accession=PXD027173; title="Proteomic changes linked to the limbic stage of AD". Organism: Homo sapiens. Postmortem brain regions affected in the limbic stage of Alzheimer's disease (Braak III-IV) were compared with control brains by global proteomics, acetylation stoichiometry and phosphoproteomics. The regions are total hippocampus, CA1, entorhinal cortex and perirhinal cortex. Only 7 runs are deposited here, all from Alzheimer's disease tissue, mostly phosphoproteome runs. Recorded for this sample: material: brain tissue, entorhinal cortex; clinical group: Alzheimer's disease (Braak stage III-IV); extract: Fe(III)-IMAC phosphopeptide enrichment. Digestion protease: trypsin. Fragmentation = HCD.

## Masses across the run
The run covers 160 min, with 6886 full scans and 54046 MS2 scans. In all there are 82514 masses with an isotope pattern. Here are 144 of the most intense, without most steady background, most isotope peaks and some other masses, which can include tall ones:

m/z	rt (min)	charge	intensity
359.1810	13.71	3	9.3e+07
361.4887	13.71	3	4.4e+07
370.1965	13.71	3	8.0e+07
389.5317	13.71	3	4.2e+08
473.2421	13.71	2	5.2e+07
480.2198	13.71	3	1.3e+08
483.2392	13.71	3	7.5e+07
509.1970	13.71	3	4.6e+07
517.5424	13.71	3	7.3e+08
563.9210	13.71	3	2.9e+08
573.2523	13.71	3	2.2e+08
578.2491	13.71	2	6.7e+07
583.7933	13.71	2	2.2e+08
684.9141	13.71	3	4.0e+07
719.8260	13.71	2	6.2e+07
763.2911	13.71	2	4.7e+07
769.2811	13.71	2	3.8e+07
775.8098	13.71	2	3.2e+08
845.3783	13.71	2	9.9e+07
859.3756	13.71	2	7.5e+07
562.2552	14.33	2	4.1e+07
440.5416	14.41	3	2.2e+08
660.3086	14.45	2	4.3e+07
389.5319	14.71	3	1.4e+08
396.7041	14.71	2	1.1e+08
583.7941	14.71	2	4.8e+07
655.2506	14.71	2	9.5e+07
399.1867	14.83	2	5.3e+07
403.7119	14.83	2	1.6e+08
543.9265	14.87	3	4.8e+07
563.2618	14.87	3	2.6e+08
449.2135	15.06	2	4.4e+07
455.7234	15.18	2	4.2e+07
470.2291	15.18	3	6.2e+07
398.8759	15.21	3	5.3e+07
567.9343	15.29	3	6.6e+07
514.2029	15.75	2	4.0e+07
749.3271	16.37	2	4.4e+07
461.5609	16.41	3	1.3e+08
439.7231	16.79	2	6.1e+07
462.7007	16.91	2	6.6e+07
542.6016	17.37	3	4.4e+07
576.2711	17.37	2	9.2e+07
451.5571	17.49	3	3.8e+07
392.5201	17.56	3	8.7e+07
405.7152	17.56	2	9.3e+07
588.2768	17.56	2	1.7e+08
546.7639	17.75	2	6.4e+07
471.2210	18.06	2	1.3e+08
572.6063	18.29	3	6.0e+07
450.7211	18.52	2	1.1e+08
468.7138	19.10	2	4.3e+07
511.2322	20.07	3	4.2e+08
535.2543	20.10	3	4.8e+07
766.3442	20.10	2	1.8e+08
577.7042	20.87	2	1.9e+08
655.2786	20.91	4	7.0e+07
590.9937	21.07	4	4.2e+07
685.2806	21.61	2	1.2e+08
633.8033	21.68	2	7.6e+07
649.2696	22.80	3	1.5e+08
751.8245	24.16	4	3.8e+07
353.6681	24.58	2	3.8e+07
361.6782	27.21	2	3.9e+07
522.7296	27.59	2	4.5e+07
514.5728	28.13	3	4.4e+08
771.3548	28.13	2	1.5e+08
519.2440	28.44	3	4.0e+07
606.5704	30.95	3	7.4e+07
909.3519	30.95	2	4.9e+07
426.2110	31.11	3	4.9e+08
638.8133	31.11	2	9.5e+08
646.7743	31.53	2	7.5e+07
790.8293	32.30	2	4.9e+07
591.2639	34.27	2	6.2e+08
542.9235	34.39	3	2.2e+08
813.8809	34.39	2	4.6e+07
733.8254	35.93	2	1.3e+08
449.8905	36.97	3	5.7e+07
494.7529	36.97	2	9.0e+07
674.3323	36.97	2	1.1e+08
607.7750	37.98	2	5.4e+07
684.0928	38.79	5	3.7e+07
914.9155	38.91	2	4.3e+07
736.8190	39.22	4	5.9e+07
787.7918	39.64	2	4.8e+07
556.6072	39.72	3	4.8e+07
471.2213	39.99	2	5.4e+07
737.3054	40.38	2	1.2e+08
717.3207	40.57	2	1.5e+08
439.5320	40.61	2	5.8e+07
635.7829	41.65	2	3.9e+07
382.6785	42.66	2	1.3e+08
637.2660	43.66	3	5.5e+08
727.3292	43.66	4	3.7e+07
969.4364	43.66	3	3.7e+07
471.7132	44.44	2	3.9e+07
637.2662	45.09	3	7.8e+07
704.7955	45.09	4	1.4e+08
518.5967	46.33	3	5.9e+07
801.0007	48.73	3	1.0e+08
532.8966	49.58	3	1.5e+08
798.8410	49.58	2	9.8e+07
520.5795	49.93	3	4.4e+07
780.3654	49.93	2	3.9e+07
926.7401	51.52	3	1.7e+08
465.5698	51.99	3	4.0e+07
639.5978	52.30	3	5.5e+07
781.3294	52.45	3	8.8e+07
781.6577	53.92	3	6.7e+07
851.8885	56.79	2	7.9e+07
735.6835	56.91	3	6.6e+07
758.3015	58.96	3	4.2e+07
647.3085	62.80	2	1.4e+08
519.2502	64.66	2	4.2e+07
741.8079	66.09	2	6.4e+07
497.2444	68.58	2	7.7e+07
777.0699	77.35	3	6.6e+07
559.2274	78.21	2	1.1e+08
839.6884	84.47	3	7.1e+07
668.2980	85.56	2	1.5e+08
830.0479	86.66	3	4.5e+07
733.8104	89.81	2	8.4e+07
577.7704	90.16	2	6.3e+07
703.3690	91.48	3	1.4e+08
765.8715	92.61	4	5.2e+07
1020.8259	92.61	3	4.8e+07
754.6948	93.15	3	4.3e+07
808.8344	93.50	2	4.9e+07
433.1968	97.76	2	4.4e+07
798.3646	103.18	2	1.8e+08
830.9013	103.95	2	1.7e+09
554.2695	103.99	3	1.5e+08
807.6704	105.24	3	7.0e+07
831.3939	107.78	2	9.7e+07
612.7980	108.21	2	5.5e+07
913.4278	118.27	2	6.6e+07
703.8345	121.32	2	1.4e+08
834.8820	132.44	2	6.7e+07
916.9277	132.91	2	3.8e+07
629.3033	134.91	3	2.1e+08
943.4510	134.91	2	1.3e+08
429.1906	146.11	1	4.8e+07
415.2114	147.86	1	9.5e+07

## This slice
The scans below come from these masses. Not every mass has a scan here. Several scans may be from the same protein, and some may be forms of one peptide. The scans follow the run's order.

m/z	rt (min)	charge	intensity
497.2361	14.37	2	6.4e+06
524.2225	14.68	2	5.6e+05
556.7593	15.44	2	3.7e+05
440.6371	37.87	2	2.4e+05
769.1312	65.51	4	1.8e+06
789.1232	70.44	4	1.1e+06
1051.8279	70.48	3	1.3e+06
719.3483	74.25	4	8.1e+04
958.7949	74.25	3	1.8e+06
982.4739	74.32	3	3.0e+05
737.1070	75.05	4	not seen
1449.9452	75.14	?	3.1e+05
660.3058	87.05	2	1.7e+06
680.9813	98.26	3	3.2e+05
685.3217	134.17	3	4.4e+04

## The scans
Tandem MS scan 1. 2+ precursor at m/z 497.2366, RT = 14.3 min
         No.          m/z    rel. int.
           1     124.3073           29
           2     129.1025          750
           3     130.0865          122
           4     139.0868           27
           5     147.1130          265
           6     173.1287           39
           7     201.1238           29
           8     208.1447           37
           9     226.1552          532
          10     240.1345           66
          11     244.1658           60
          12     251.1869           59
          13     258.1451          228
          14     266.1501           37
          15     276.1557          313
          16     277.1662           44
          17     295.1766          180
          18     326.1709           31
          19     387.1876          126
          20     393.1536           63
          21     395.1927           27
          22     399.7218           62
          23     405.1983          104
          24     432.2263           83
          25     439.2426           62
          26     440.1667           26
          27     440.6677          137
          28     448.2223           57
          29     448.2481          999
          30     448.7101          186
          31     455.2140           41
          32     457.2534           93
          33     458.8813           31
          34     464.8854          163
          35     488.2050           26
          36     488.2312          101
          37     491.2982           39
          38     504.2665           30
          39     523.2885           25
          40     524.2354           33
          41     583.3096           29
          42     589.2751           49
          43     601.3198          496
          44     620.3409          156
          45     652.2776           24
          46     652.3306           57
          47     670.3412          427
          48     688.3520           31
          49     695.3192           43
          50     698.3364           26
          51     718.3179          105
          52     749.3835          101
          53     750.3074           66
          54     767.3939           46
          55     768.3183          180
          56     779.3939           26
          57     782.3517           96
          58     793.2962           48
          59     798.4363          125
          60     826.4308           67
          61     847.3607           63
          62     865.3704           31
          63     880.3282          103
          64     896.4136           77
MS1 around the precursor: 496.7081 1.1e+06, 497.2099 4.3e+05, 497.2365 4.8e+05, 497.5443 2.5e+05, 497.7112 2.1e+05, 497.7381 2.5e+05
Peak annotations:
m/z 448.2481: parent-H3PO4 2+
m/z 129.1025: y1-H2O
m/z 226.1552: y2-H2O
m/z 147.1130: y1
m/z 130.0865: y1-NH3
m/z 488.2312: y4
m/z 749.3835: b7-H3PO4
m/z 750.3074: b6
m/z 847.3607: b7
m/z 244.1658: y2
m/z 652.3306: b6-H3PO4
m/z 767.3939: y7-H3PO4
m/z 865.3704: y7
m/z 523.2885: b5-H3PO4
Ranked matches:
1. KLPS[Phospho]DEPK | 0.75
2. KPLS[Phospho]DEPK | 0.05
3. none of these | 0.20
From: Sacsin (SACS, Q9NZJ4), if the peptide is right

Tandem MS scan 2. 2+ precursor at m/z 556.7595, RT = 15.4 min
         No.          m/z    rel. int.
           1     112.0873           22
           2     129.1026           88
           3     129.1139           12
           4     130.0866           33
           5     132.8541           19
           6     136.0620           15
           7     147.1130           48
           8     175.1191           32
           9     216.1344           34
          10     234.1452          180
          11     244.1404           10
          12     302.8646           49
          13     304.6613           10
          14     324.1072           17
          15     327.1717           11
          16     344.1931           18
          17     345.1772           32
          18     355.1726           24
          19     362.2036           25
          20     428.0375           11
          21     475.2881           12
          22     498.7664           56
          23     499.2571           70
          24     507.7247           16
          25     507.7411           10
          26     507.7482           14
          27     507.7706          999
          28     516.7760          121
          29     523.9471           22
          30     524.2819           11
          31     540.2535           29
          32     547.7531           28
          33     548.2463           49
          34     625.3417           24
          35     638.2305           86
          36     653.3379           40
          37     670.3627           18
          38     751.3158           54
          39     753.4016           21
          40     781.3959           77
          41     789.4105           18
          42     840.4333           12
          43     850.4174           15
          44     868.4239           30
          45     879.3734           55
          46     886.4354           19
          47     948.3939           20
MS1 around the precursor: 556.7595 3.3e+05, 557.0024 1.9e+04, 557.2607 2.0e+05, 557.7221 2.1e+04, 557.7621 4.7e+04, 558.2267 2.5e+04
Peak annotations:
m/z 507.7706: parent-H3PO4 2+
m/z 234.1452: y2
m/z 129.1026: y1-H2O
m/z 638.2305: b5
m/z 781.3959: b7-H3PO4
m/z 879.3734: b7
m/z 751.3158: b6
m/z 548.2463: parent-NH3 2+
m/z 147.1130: y1
m/z 653.3379: b6-H3PO4
m/z 216.1344: y2-H2O
m/z 130.0866: y1-NH3
m/z 345.1772: y3-NH3
m/z 868.4239: b8-H3PO4
m/z 540.2535: b5-H3PO4
m/z 547.7531: parent-H2O 2+
m/z 362.2036: y3
m/z 355.1726: b3-H3PO4
m/z 112.0873: immonium R-NH3
m/z 948.3939: b8-H2O
m/z 344.1931: y3-H2O
m/z 789.4105: y7
m/z 324.1072: b2
m/z 129.1139: a1
m/z 475.2881: y4
m/z 327.1717: b6-H3PO4 2+
Ranked matches:
1. RS[Phospho]EANLQSK | 0.99
From: P2Y purinoceptor 1 (P2RY1, P47900)

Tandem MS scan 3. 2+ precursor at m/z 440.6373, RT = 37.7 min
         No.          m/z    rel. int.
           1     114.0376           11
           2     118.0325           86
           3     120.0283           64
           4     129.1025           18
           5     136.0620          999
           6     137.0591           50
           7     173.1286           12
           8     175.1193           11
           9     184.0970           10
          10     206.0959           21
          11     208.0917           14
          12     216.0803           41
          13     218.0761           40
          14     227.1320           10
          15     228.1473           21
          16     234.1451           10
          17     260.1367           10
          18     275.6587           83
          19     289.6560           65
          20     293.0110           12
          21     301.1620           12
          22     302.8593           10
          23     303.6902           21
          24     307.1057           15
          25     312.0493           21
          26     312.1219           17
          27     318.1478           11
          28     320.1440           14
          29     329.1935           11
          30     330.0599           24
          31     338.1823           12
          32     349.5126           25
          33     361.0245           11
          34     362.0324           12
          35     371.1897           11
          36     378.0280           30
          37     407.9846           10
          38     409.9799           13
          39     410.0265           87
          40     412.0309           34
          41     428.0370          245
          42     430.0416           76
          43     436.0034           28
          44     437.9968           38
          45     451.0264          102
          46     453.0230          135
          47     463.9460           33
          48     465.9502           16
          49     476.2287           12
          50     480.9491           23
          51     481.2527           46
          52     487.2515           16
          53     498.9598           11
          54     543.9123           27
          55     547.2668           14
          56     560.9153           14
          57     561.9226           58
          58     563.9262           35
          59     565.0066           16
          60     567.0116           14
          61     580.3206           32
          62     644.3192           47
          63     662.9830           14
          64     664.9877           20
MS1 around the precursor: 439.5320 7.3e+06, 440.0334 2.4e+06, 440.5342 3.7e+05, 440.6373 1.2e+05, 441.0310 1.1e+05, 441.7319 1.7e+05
Peak annotations: -
Ranked matches: none found

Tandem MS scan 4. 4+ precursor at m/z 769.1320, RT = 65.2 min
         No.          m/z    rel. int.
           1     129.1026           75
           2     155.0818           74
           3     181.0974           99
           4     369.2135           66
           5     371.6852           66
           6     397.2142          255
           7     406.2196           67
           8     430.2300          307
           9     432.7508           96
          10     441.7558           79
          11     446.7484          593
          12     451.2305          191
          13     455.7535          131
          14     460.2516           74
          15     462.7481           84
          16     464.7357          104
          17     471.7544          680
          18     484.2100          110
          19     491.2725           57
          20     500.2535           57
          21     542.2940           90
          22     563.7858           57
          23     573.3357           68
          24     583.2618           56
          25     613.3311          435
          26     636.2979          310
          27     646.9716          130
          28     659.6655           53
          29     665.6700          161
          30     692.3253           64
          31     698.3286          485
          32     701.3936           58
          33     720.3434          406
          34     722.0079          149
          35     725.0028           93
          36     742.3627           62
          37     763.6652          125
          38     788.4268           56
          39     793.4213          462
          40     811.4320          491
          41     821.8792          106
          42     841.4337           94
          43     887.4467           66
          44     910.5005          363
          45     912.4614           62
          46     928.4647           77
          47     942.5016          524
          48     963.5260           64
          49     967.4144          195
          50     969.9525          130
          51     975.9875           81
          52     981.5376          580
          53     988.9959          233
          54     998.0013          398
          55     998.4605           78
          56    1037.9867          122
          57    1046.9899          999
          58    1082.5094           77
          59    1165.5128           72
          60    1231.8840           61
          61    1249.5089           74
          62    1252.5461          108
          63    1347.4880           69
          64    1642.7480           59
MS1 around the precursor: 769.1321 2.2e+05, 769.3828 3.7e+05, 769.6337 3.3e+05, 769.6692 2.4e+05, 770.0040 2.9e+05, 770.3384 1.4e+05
Peak annotations:
m/z 1046.9899: y21 2+
m/z 446.7484: b10-H2O 2+
m/z 981.5376: b11
m/z 811.4320: b9
m/z 698.3286: y21 3+
m/z 793.4213: b18 2+
m/z 613.3311: b7
m/z 998.0013: y21-H3PO4 2+
m/z 910.5005: b10
m/z 430.2300: y4
m/z 397.2142: b9-H2O 2+
m/z 967.4144: y9
m/z 451.2305: internal-PGPAQ
m/z 722.0079: y22 3+
m/z 455.7535: b10 2+
m/z 646.9716: y19 3+
m/z 969.9525: y19 2+
m/z 1037.9867: y21-H2O 2+
m/z 484.2100: y9 2+
m/z 1252.5461: y12
m/z 821.8792: y16 2+
m/z 542.2940: b6
m/z 998.4605: y20 2+
m/z 1082.5094: y22 2+
m/z 129.1026: y1-H2O
m/z 155.0818: internal-PG
m/z 1165.5128: y11
m/z 406.2196: b9 2+
m/z 369.2135: internal-APTV
m/z 963.5260: b11-H2O
m/z 1642.7480: y16
m/z 491.2725: b11 2+
m/z 583.2618: y11 2+
Ranked matches:
1. KAEAAAAPTVAPGPAQPGHVSPTPATTS[Phospho]PGEK | 0.60
2. KAEAAAAPTVAPGPAQPGHVSPTPAT[Phospho]TSPGEK | 0.15
3. KAEAAAAPTVAPGPAQPGHVSPTPATT[Phospho]SPGEK | 0.10
4. none of these | 0.15
From: Numb-like protein (NUMBL, Q9Y6R0)

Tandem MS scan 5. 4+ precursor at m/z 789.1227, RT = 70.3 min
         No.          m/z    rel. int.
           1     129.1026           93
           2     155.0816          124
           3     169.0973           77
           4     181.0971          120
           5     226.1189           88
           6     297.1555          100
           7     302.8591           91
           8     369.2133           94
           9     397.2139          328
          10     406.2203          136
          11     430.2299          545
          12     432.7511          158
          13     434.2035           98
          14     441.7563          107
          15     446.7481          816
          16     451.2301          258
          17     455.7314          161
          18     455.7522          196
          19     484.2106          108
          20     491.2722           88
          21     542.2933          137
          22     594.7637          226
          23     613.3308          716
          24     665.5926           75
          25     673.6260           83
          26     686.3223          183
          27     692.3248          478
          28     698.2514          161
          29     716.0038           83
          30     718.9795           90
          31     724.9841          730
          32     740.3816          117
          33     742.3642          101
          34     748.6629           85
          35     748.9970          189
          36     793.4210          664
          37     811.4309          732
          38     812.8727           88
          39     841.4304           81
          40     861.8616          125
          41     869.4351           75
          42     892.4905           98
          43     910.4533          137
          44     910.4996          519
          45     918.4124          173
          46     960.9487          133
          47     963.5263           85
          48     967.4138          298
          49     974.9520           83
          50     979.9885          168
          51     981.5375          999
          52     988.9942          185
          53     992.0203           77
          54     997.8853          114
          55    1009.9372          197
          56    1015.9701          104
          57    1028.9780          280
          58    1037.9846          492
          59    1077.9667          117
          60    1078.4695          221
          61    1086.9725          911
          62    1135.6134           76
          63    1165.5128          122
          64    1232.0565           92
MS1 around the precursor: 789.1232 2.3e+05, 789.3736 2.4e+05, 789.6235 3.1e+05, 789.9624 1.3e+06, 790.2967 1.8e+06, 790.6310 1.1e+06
Peak annotations:
m/z 981.5375: b11
m/z 1086.9725: y21 2+
m/z 446.7481: b10-H2O 2+
m/z 811.4309: b9
m/z 724.9841: y21 3+
m/z 613.3308: b7
m/z 793.4210: b18 2+
m/z 430.2299: y4
m/z 910.4996: b10
m/z 1037.9846: y21-H3PO4 2+
m/z 397.2139: b9-H2O 2+
m/z 967.4138: y9
m/z 451.2301: internal-PGPAQ
m/z 1078.4695: y21-H2O 2+ M+1
m/z 1009.9372: y19 2+
m/z 455.7522: b10 2+
m/z 748.9970: y22 3+ M+1
m/z 542.2933: b6
m/z 406.2203: b9 2+
m/z 960.9487: y19-H3PO4 2+
m/z 861.8616: y16 2+
m/z 155.0816: internal-PG
m/z 1165.5128: y11
m/z 1077.9667: y21-H2O 2+
m/z 484.2106: y9 2+
m/z 297.1555: internal-PAQ
m/z 892.4905: b10-H2O
m/z 369.2133: internal-APTV
m/z 129.1026: y1-H2O
m/z 226.1189: internal-QP
m/z 491.2722: b11 2+
m/z 812.8727: y16-H3PO4 2+
m/z 748.6629: y22 3+
m/z 963.5263: b11-H2O
m/z 673.6260: y19 3+
m/z 169.0973: internal-AP
m/z 1135.6134: b13
m/z 869.4351: y9-H3PO4
Ranked matches:
1. KAEAAAAPTVAPGPAQPGHVS[Phospho]PTPATTS[Phospho]PGEK | 0.65
2. KAEAAAAPTVAPGPAQPGHVS[Phospho]PTPAT[Phospho]TSPGEK | 0.10
3. KAEAAAAPTVAPGPAQPGHVS[Phospho]PTPATT[Phospho]SPGEK | 0.10
From: Numb-like protein (NUMBL, Q9Y6R0)

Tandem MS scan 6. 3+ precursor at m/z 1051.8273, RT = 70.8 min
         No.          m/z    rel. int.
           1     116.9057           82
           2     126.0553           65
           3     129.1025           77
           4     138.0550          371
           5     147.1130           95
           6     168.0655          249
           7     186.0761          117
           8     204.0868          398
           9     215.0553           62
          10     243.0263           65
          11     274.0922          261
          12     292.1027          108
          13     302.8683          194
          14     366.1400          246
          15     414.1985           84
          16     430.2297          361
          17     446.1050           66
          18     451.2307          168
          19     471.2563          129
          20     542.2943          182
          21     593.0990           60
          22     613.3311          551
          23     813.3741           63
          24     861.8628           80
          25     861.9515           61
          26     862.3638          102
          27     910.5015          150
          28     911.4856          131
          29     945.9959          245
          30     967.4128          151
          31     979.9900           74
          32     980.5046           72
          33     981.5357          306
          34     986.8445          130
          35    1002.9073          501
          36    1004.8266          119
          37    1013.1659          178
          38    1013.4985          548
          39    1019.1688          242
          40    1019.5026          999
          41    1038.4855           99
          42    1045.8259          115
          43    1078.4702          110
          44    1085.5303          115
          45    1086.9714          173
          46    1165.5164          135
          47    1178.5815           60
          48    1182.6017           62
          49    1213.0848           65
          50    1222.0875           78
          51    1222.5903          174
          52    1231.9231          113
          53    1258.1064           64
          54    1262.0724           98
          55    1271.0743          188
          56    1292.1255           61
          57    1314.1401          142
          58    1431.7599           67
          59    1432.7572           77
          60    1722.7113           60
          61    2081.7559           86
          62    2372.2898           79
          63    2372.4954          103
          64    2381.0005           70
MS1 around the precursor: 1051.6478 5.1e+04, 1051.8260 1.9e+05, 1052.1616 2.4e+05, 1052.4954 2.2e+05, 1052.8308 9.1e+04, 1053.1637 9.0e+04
Peak annotations:
m/z 613.3311: b7
m/z 430.2297: y4
m/z 981.5357: b11
m/z 945.9959: b21-H3PO4 2+
m/z 1019.1688: parent-H3PO4 3+
m/z 1271.0743: y25 2+
m/z 542.2943: b6
m/z 1222.5903: y25-H3PO4 2+ M+1
m/z 1086.9714: y21 2+
m/z 451.2307: internal-PGPAQ
m/z 967.4128: y9
m/z 910.5015: b10
m/z 1165.5164: y11
m/z 911.4856: b20 2+
m/z 471.2563: b5
m/z 1045.8259: parent-H2O 3+
m/z 1085.5303: b23-NH3 2+
m/z 862.3638: y16 2+ M+1
m/z 1262.0724: y25-H2O 2+
m/z 147.1130: y1
m/z 861.8628: y16 2+
m/z 1222.0875: y25-H3PO4 2+
m/z 129.1025: y1-H2O
m/z 1432.7572: b16 M+1
m/z 1431.7599: b16
m/z 861.9515: b19 2+
m/z 1722.7113: y16
Ranked matches:
1. KAEAAAAPTVAPGPAQPGHVS[Phospho]PTPATTS[Phospho]PGEK | 0.70
2. KAEAAAAPTVAPGPAQPGHVS[Phospho]PTPATT[Phospho]SPGEK | 0.10
3. KAEAAAAPTVAPGPAQPGHVS[Phospho]PTPAT[Phospho]TSPGEK | 0.10
From: Numb-like protein (NUMBL, Q9Y6R0)

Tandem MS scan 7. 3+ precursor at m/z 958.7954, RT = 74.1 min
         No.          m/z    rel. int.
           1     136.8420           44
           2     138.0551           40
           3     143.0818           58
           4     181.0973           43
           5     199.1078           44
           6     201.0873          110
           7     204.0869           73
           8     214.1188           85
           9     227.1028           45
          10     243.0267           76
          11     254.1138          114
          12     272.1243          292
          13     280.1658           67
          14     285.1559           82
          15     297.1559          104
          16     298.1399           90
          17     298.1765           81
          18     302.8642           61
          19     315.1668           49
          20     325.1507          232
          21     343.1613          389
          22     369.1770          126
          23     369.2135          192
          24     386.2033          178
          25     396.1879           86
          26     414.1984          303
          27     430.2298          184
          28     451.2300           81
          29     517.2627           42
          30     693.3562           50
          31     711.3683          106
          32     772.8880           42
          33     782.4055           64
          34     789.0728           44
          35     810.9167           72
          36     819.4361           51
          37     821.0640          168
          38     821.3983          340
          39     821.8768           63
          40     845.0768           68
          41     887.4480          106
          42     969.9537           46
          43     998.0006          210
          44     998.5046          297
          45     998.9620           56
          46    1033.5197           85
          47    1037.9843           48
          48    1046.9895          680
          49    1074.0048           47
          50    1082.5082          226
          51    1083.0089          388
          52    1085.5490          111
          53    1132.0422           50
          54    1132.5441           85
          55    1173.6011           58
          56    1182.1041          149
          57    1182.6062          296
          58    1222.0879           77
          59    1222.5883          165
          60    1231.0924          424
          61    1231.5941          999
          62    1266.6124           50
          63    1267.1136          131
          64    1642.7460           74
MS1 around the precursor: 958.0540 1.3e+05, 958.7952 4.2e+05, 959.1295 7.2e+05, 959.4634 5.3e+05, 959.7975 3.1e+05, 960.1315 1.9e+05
Peak annotations:
m/z 1231.5941: y25 2+ M+1
m/z 1046.9895: y21 2+
m/z 1231.0924: y25 2+
m/z 343.1613: b4
m/z 1083.0089: y22 2+ M+1
m/z 414.1984: b5
m/z 998.5046: y21-H3PO4 2+ M+1
m/z 1182.6062: y25-H3PO4 2+ M+1
m/z 272.1243: b3
m/z 325.1507: b4-H2O
m/z 1082.5082: y22 2+
m/z 998.0006: y21-H3PO4 2+
m/z 369.2135: internal-APTV
m/z 430.2298: y4
m/z 386.2033: a5
m/z 1222.5883: y25-NH3 2+
m/z 1182.1041: y25-H3PO4 2+
m/z 1267.1136: y26 2+ M+1
m/z 254.1138: b3-H2O
m/z 1085.5490: y11
m/z 201.0873: b2
m/z 887.4480: y9
m/z 711.3683: b8
m/z 297.1559: internal-PAQ
m/z 396.1879: b5-H2O
m/z 214.1188: internal-AAA
m/z 1132.5441: y23 2+ M+1
m/z 285.1559: internal-AAAA
m/z 451.2300: internal-PGPAQ
m/z 298.1765: internal-PTV
m/z 1222.0879: y25-H2O 2+
m/z 1642.7460: y16
m/z 280.1658: internal-PTV-H2O
m/z 782.4055: b9
m/z 821.8768: y16 2+
m/z 143.0818: internal-AA
m/z 1132.0422: y23 2+
m/z 1266.6124: y26 2+
m/z 693.3562: b8-H2O
m/z 315.1668: y3-H2O
m/z 1037.9843: y21-H2O 2+
m/z 1074.0048: y22-NH3 2+
m/z 969.9537: y19 2+
m/z 199.1078: internal-PT
m/z 181.0973: internal-PT-H2O
m/z 517.2627: y5
m/z 772.8880: y16-H3PO4 2+
Ranked matches:
1. EAAAAPTVAPGPAQPGHVS[Phospho]PTPATTSPGEK | 0.90
From: Numb-like protein (NUMBL, Q9Y6R0)

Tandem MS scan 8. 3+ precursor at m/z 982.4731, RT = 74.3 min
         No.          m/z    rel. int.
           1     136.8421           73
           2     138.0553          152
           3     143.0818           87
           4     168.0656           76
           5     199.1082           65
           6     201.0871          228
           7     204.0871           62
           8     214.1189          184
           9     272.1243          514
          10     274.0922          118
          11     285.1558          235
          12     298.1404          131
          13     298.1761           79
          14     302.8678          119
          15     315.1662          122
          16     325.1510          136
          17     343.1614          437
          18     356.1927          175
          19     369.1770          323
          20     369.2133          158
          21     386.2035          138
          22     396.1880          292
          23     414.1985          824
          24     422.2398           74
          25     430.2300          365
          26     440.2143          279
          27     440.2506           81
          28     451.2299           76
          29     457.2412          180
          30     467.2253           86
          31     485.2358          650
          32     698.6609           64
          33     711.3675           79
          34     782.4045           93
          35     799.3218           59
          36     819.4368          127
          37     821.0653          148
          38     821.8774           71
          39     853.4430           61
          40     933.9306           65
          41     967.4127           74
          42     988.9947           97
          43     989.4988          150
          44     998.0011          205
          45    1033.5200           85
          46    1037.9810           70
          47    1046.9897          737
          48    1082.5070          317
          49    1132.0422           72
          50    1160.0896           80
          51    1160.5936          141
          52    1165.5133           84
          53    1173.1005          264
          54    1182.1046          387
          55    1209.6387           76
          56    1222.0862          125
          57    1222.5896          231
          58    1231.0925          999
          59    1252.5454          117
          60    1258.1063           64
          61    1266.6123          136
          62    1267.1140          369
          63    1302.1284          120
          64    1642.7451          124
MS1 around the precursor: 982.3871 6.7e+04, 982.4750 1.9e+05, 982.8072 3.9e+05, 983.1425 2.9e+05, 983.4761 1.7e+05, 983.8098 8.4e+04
Against scan 7, the neutral mass is about 71.03 Da heavier. Recurring here: scan 7's y4, y16, y16 2+, y21 2+, y22 2+, y23 2+, y25 2+ and y26 2+. Moved by the same mass: scan 7's b2 to 272.1243 (b3 here), b3 to 343.1614 (b4 here), b4 to 414.1985 (b5 here), b5 to 485.2358 (b6 here), b8 to 782.4045 (b9 here).
Peak annotations:
m/z 1231.0925: y25 2+
m/z 414.1985: b5
m/z 1046.9897: y21 2+
m/z 485.2358: b6
m/z 272.1243: b3
m/z 343.1614: b4
m/z 1182.1046: y25-H3PO4 2+
m/z 1267.1140: y26 2+ M+1
m/z 430.2300: y4
m/z 1082.5070: y22 2+
m/z 396.1880: b5-H2O
m/z 285.1558: internal-AAAA
m/z 1222.5896: y25-NH3 2+
m/z 201.0871: b2
m/z 998.0011: y21-H3PO4 2+
m/z 214.1189: internal-AAA
m/z 457.2412: a6
m/z 369.2133: internal-APTV
m/z 989.4988: b12-H2O
m/z 386.2035: a5
m/z 325.1510: b4-H2O
m/z 1266.6123: y26 2+
m/z 1222.0862: y25-H2O 2+
m/z 1642.7451: y16
m/z 315.1662: y3-H2O
m/z 1302.1284: y27 2+
m/z 1252.5454: y12
m/z 782.4045: b9
m/z 143.0818: internal-AA
m/z 467.2253: b6-H2O
m/z 1033.5200: y22-H3PO4 2+
m/z 1165.5133: y11
m/z 298.1761: internal-PTV
m/z 451.2299: internal-PGPAQ
m/z 967.4127: y9
m/z 1132.0422: y23 2+
m/z 821.8774: y16 2+
m/z 1037.9810: y21-H2O 2+
m/z 199.1082: internal-PT
m/z 1258.1063: y26-NH3 2+
m/z 853.4430: b10
m/z 799.3218: y7
Ranked matches:
1. AEAAAAPTVAPGPAQPGHVSPTPATTS[Phospho]PGEK | 0.70
2. AEAAAAPTVAPGPAQPGHVSPTPAT[Phospho]TSPGEK | 0.10
3. AEAAAAPTVAPGPAQPGHVSPTPATT[Phospho]SPGEK | 0.05
From: Numb-like protein (NUMBL, Q9Y6R0)

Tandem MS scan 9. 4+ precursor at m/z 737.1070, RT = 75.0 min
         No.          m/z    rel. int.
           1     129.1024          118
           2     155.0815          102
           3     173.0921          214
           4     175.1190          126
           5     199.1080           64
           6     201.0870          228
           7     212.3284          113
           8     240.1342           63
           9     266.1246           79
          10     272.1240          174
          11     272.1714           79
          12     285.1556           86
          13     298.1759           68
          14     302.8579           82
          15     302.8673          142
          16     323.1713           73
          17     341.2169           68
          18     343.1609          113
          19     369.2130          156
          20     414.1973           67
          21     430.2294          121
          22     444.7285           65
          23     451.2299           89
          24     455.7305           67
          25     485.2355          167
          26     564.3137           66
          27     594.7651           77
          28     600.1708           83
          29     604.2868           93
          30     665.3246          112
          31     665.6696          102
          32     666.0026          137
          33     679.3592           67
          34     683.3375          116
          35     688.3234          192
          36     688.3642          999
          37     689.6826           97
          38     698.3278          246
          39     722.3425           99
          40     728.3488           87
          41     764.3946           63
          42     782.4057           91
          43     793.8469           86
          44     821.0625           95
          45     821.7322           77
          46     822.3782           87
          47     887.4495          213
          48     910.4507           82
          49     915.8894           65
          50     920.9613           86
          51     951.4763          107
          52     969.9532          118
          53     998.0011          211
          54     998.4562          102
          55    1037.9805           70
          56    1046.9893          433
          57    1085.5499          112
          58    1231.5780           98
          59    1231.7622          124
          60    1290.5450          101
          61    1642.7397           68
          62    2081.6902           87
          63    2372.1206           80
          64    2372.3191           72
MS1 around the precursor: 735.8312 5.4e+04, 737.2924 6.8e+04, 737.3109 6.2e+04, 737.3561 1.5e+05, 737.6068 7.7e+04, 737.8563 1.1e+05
Compared with scan 7, this peptide measures about 71.03 Da heavier. The peaks in common include that scan's y4, y9, y11, y16, y19 2+ and y21 2+. Shifted by that mass: that scan's b2 to 272.1240 (b3 here), b3 to 343.1609 (b4 here), b4 to 414.1973 (b5 here), b5 to 485.2355 (b6 here), b8 to 782.4057 (b9 here).
Peak annotations:
m/z 1046.9893: y21 2+
m/z 698.3278: y21 3+
m/z 201.0870: b2
m/z 173.0921: a2
m/z 887.4495: y9
m/z 998.0011: y21-H3PO4 2+
m/z 272.1240: b3
m/z 485.2355: b6
m/z 369.2130: internal-APTV
m/z 430.2294: y4
m/z 129.1024: y1-H2O
m/z 969.9532: y19 2+
m/z 683.3375: b8
m/z 343.1609: b4
m/z 665.3246: b8-H2O
m/z 1085.5499: y11
m/z 155.0815: internal-PG
m/z 998.4562: y20 2+
m/z 821.0625: y25 3+
m/z 782.4057: b9
m/z 451.2299: internal-PGPAQ
m/z 920.9613: y19-H3PO4 2+
m/z 285.1556: internal-AAAA
m/z 323.1713: internal-APGP
m/z 1037.9805: y21-H2O 2+
m/z 298.1759: internal-PTV
m/z 1642.7397: y16
m/z 414.1973: b5
m/z 199.1080: internal-PT
m/z 764.3946: b9-H2O
m/z 240.1342: internal-AAP
Ranked matches:
1. AEAAAAPTVAPGPAQPGHVS[Phospho]PTPATTSPGEK | 0.90
From: Numb-like protein (NUMBL, Q9Y6R0)

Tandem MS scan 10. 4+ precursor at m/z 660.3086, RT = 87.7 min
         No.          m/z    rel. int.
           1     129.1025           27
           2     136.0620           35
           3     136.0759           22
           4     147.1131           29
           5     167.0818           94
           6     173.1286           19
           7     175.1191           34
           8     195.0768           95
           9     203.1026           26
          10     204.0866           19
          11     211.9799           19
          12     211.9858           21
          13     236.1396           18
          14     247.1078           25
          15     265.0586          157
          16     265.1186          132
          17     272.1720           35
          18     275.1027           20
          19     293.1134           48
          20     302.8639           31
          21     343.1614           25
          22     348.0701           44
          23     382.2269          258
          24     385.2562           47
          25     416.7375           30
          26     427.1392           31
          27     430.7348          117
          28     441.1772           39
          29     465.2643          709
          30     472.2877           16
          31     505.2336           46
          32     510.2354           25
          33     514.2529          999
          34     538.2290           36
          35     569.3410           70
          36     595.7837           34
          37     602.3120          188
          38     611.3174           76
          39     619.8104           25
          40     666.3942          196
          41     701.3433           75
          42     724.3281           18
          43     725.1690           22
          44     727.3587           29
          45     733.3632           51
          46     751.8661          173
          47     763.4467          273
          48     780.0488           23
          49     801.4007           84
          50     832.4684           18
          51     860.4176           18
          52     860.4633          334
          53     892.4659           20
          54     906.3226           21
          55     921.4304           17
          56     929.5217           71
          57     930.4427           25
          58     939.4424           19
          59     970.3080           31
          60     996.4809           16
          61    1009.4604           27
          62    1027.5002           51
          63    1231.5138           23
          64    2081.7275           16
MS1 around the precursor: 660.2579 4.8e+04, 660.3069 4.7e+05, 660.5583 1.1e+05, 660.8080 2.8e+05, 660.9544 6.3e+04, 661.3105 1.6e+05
Peak annotations:
m/z 751.8661: y12 2+
m/z 801.4007: y13 2+
m/z 701.3433: y11 2+
m/z 733.3632: y19 3+
m/z 147.1131: y1
m/z 129.1025: y1-H2O
m/z 203.1026: b2
m/z 343.1614: b4-H3PO4
m/z 619.8104: y10 2+
m/z 136.0759: immonium Y
m/z 906.3226: b9-H2O
m/z 939.4424: b10-H3PO4
m/z 996.4809: y8
Ranked matches:
1. TTGT[Phospho]PPDSSLVTYELHSRPEQDK | 0.60
2. TTGTPPDSS[Phospho]LVTYELHSRPEQDK | 0.15
3. TTGTPPDS[Phospho]SLVTYELHSRPEQDK | 0.10
From: Dynactin subunit 2 (DCTN2, Q13561)

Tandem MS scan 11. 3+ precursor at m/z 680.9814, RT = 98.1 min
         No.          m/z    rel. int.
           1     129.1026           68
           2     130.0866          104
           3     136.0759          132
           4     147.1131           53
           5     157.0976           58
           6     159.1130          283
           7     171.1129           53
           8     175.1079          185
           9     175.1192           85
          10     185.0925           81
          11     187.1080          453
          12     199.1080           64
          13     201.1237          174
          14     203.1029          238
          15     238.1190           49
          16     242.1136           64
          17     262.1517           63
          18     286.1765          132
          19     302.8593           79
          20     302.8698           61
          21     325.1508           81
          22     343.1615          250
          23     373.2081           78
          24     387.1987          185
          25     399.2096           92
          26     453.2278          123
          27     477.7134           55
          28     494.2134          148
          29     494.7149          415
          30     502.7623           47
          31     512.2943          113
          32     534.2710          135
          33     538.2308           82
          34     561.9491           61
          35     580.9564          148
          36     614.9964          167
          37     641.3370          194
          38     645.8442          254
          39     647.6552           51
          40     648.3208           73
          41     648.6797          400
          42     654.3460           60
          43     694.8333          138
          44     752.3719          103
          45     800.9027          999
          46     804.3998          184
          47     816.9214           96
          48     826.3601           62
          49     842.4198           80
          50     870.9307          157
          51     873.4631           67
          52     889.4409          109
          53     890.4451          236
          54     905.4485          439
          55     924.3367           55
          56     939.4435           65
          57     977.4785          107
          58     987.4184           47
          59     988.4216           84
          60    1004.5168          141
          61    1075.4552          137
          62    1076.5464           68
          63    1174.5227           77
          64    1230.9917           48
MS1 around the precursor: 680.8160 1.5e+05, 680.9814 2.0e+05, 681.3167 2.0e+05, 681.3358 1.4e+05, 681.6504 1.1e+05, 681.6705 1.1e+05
Peak annotations:
m/z 800.9027: y14 2+
m/z 905.4485: y7
m/z 343.1615: b4-H3PO4
m/z 203.1029: b2
m/z 641.3370: y5
m/z 175.1079: a2
m/z 804.3998: y6
m/z 201.1237: internal-SL
m/z 870.9307: y16-H3PO4 2+
m/z 1004.5168: y8
m/z 136.0759: immonium Y
m/z 453.2278: y7 2+
m/z 512.2943: y4
m/z 752.3719: y13 2+
m/z 399.2096: y3
m/z 175.1192: y1
m/z 185.0925: b2-H2O
m/z 842.4198: y15-H3PO4 2+
m/z 648.3208: parent-H3PO4 3+
m/z 939.4435: b10-H3PO4
m/z 242.1136: b3-H2O
m/z 262.1517: y2
m/z 826.3601: b9-H3PO4
m/z 924.3367: b9
m/z 502.7623: y8 2+
Ranked matches:
1. TTGT[Phospho]PPDSSLVTYELHSR | 0.98
From: Dynactin subunit 2 (DCTN2, Q13561)

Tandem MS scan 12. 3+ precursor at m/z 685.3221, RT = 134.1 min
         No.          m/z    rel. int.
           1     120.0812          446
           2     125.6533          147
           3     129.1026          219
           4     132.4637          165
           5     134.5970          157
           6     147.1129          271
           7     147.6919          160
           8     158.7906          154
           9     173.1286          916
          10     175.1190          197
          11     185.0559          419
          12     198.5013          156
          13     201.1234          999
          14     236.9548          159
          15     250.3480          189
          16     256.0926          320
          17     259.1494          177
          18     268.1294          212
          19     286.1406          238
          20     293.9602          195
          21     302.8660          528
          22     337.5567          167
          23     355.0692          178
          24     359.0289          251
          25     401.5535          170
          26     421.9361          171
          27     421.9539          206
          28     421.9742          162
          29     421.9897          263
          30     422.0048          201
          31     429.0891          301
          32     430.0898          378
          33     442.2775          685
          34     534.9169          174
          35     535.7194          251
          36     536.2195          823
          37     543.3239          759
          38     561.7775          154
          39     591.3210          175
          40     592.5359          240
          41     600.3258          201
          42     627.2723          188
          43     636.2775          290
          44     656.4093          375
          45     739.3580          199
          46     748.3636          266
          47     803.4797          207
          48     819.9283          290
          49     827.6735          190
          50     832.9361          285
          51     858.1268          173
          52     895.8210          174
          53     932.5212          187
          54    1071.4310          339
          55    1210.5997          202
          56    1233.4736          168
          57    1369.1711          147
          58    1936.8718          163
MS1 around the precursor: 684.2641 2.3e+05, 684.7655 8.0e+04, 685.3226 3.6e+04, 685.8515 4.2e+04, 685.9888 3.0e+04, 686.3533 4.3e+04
Peak annotations:
m/z 543.3239: y5
m/z 442.2775: y4
m/z 120.0812: immonium F
m/z 185.0559: b2-H2O
m/z 656.4093: y6
m/z 256.0926: b3-H2O
m/z 748.3636: y13 2+
m/z 286.1406: internal-PST
m/z 268.1294: internal-PST-H2O
m/z 803.4797: y7
m/z 600.3258: y11-H3PO4 2+
m/z 739.3580: y13-H2O 2+
m/z 175.1190: y1
m/z 932.5212: y8
m/z 1233.4736: b12-H2O
Ranked matches:
1. DSAPSTPTS[Phospho]PTEFLTPGLR | 0.80
2. DSAPSTPTSPT[Phospho]EFLTPGLR | 0.10
From: Sacsin (SACS, Q9NZJ4)

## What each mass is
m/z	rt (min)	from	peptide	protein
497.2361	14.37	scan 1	KLPS[Phospho]DEPK (uncertain)	SACS, if the peptide is right
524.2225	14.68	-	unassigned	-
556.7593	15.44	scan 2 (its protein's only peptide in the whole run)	RS[Phospho]EANLQSK	P2RY1 (rests on one peptide)
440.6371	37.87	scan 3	unassigned	-
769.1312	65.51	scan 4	KAEAAAAPTVAPGPAQPGHVSPTPATTS[Phospho]PGEK (site uncertain)	NUMBL
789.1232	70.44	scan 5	KAEAAAAPTVAPGPAQPGHVS[Phospho]PTPATTS[Phospho]PGEK (site uncertain)	NUMBL
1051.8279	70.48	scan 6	KAEAAAAPTVAPGPAQPGHVS[Phospho]PTPATTS[Phospho]PGEK (site uncertain)	NUMBL
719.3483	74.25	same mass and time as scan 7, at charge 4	EAAAAPTVAPGPAQPGHVS[Phospho]PTPATTSPGEK	NUMBL
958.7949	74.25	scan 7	EAAAAPTVAPGPAQPGHVS[Phospho]PTPATTSPGEK	NUMBL
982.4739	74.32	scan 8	AEAAAAPTVAPGPAQPGHVSPTPATTS[Phospho]PGEK (site uncertain)	NUMBL
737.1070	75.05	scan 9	AEAAAAPTVAPGPAQPGHVS[Phospho]PTPATTSPGEK	NUMBL
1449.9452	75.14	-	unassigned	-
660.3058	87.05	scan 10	TTGT[Phospho]PPDSSLVTYELHSRPEQDK (site uncertain)	DCTN2
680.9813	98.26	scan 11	TTGT[Phospho]PPDSSLVTYELHSR	DCTN2
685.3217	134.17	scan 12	DSAPSTPTS[Phospho]PTEFLTPGLR (site uncertain)	SACS

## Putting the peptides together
- Scans 4, 5, 6, 7, 8 and 9: 3 peptides of Numb-like protein (NUMBL, Q9Y6R0). These scans cover residues 243-274 of its 609 residues.
- Scans 10 and 11: 2 peptides of Dynactin subunit 2 (DCTN2, Q13561). These scans cover residues 195-217 of its 401 residues.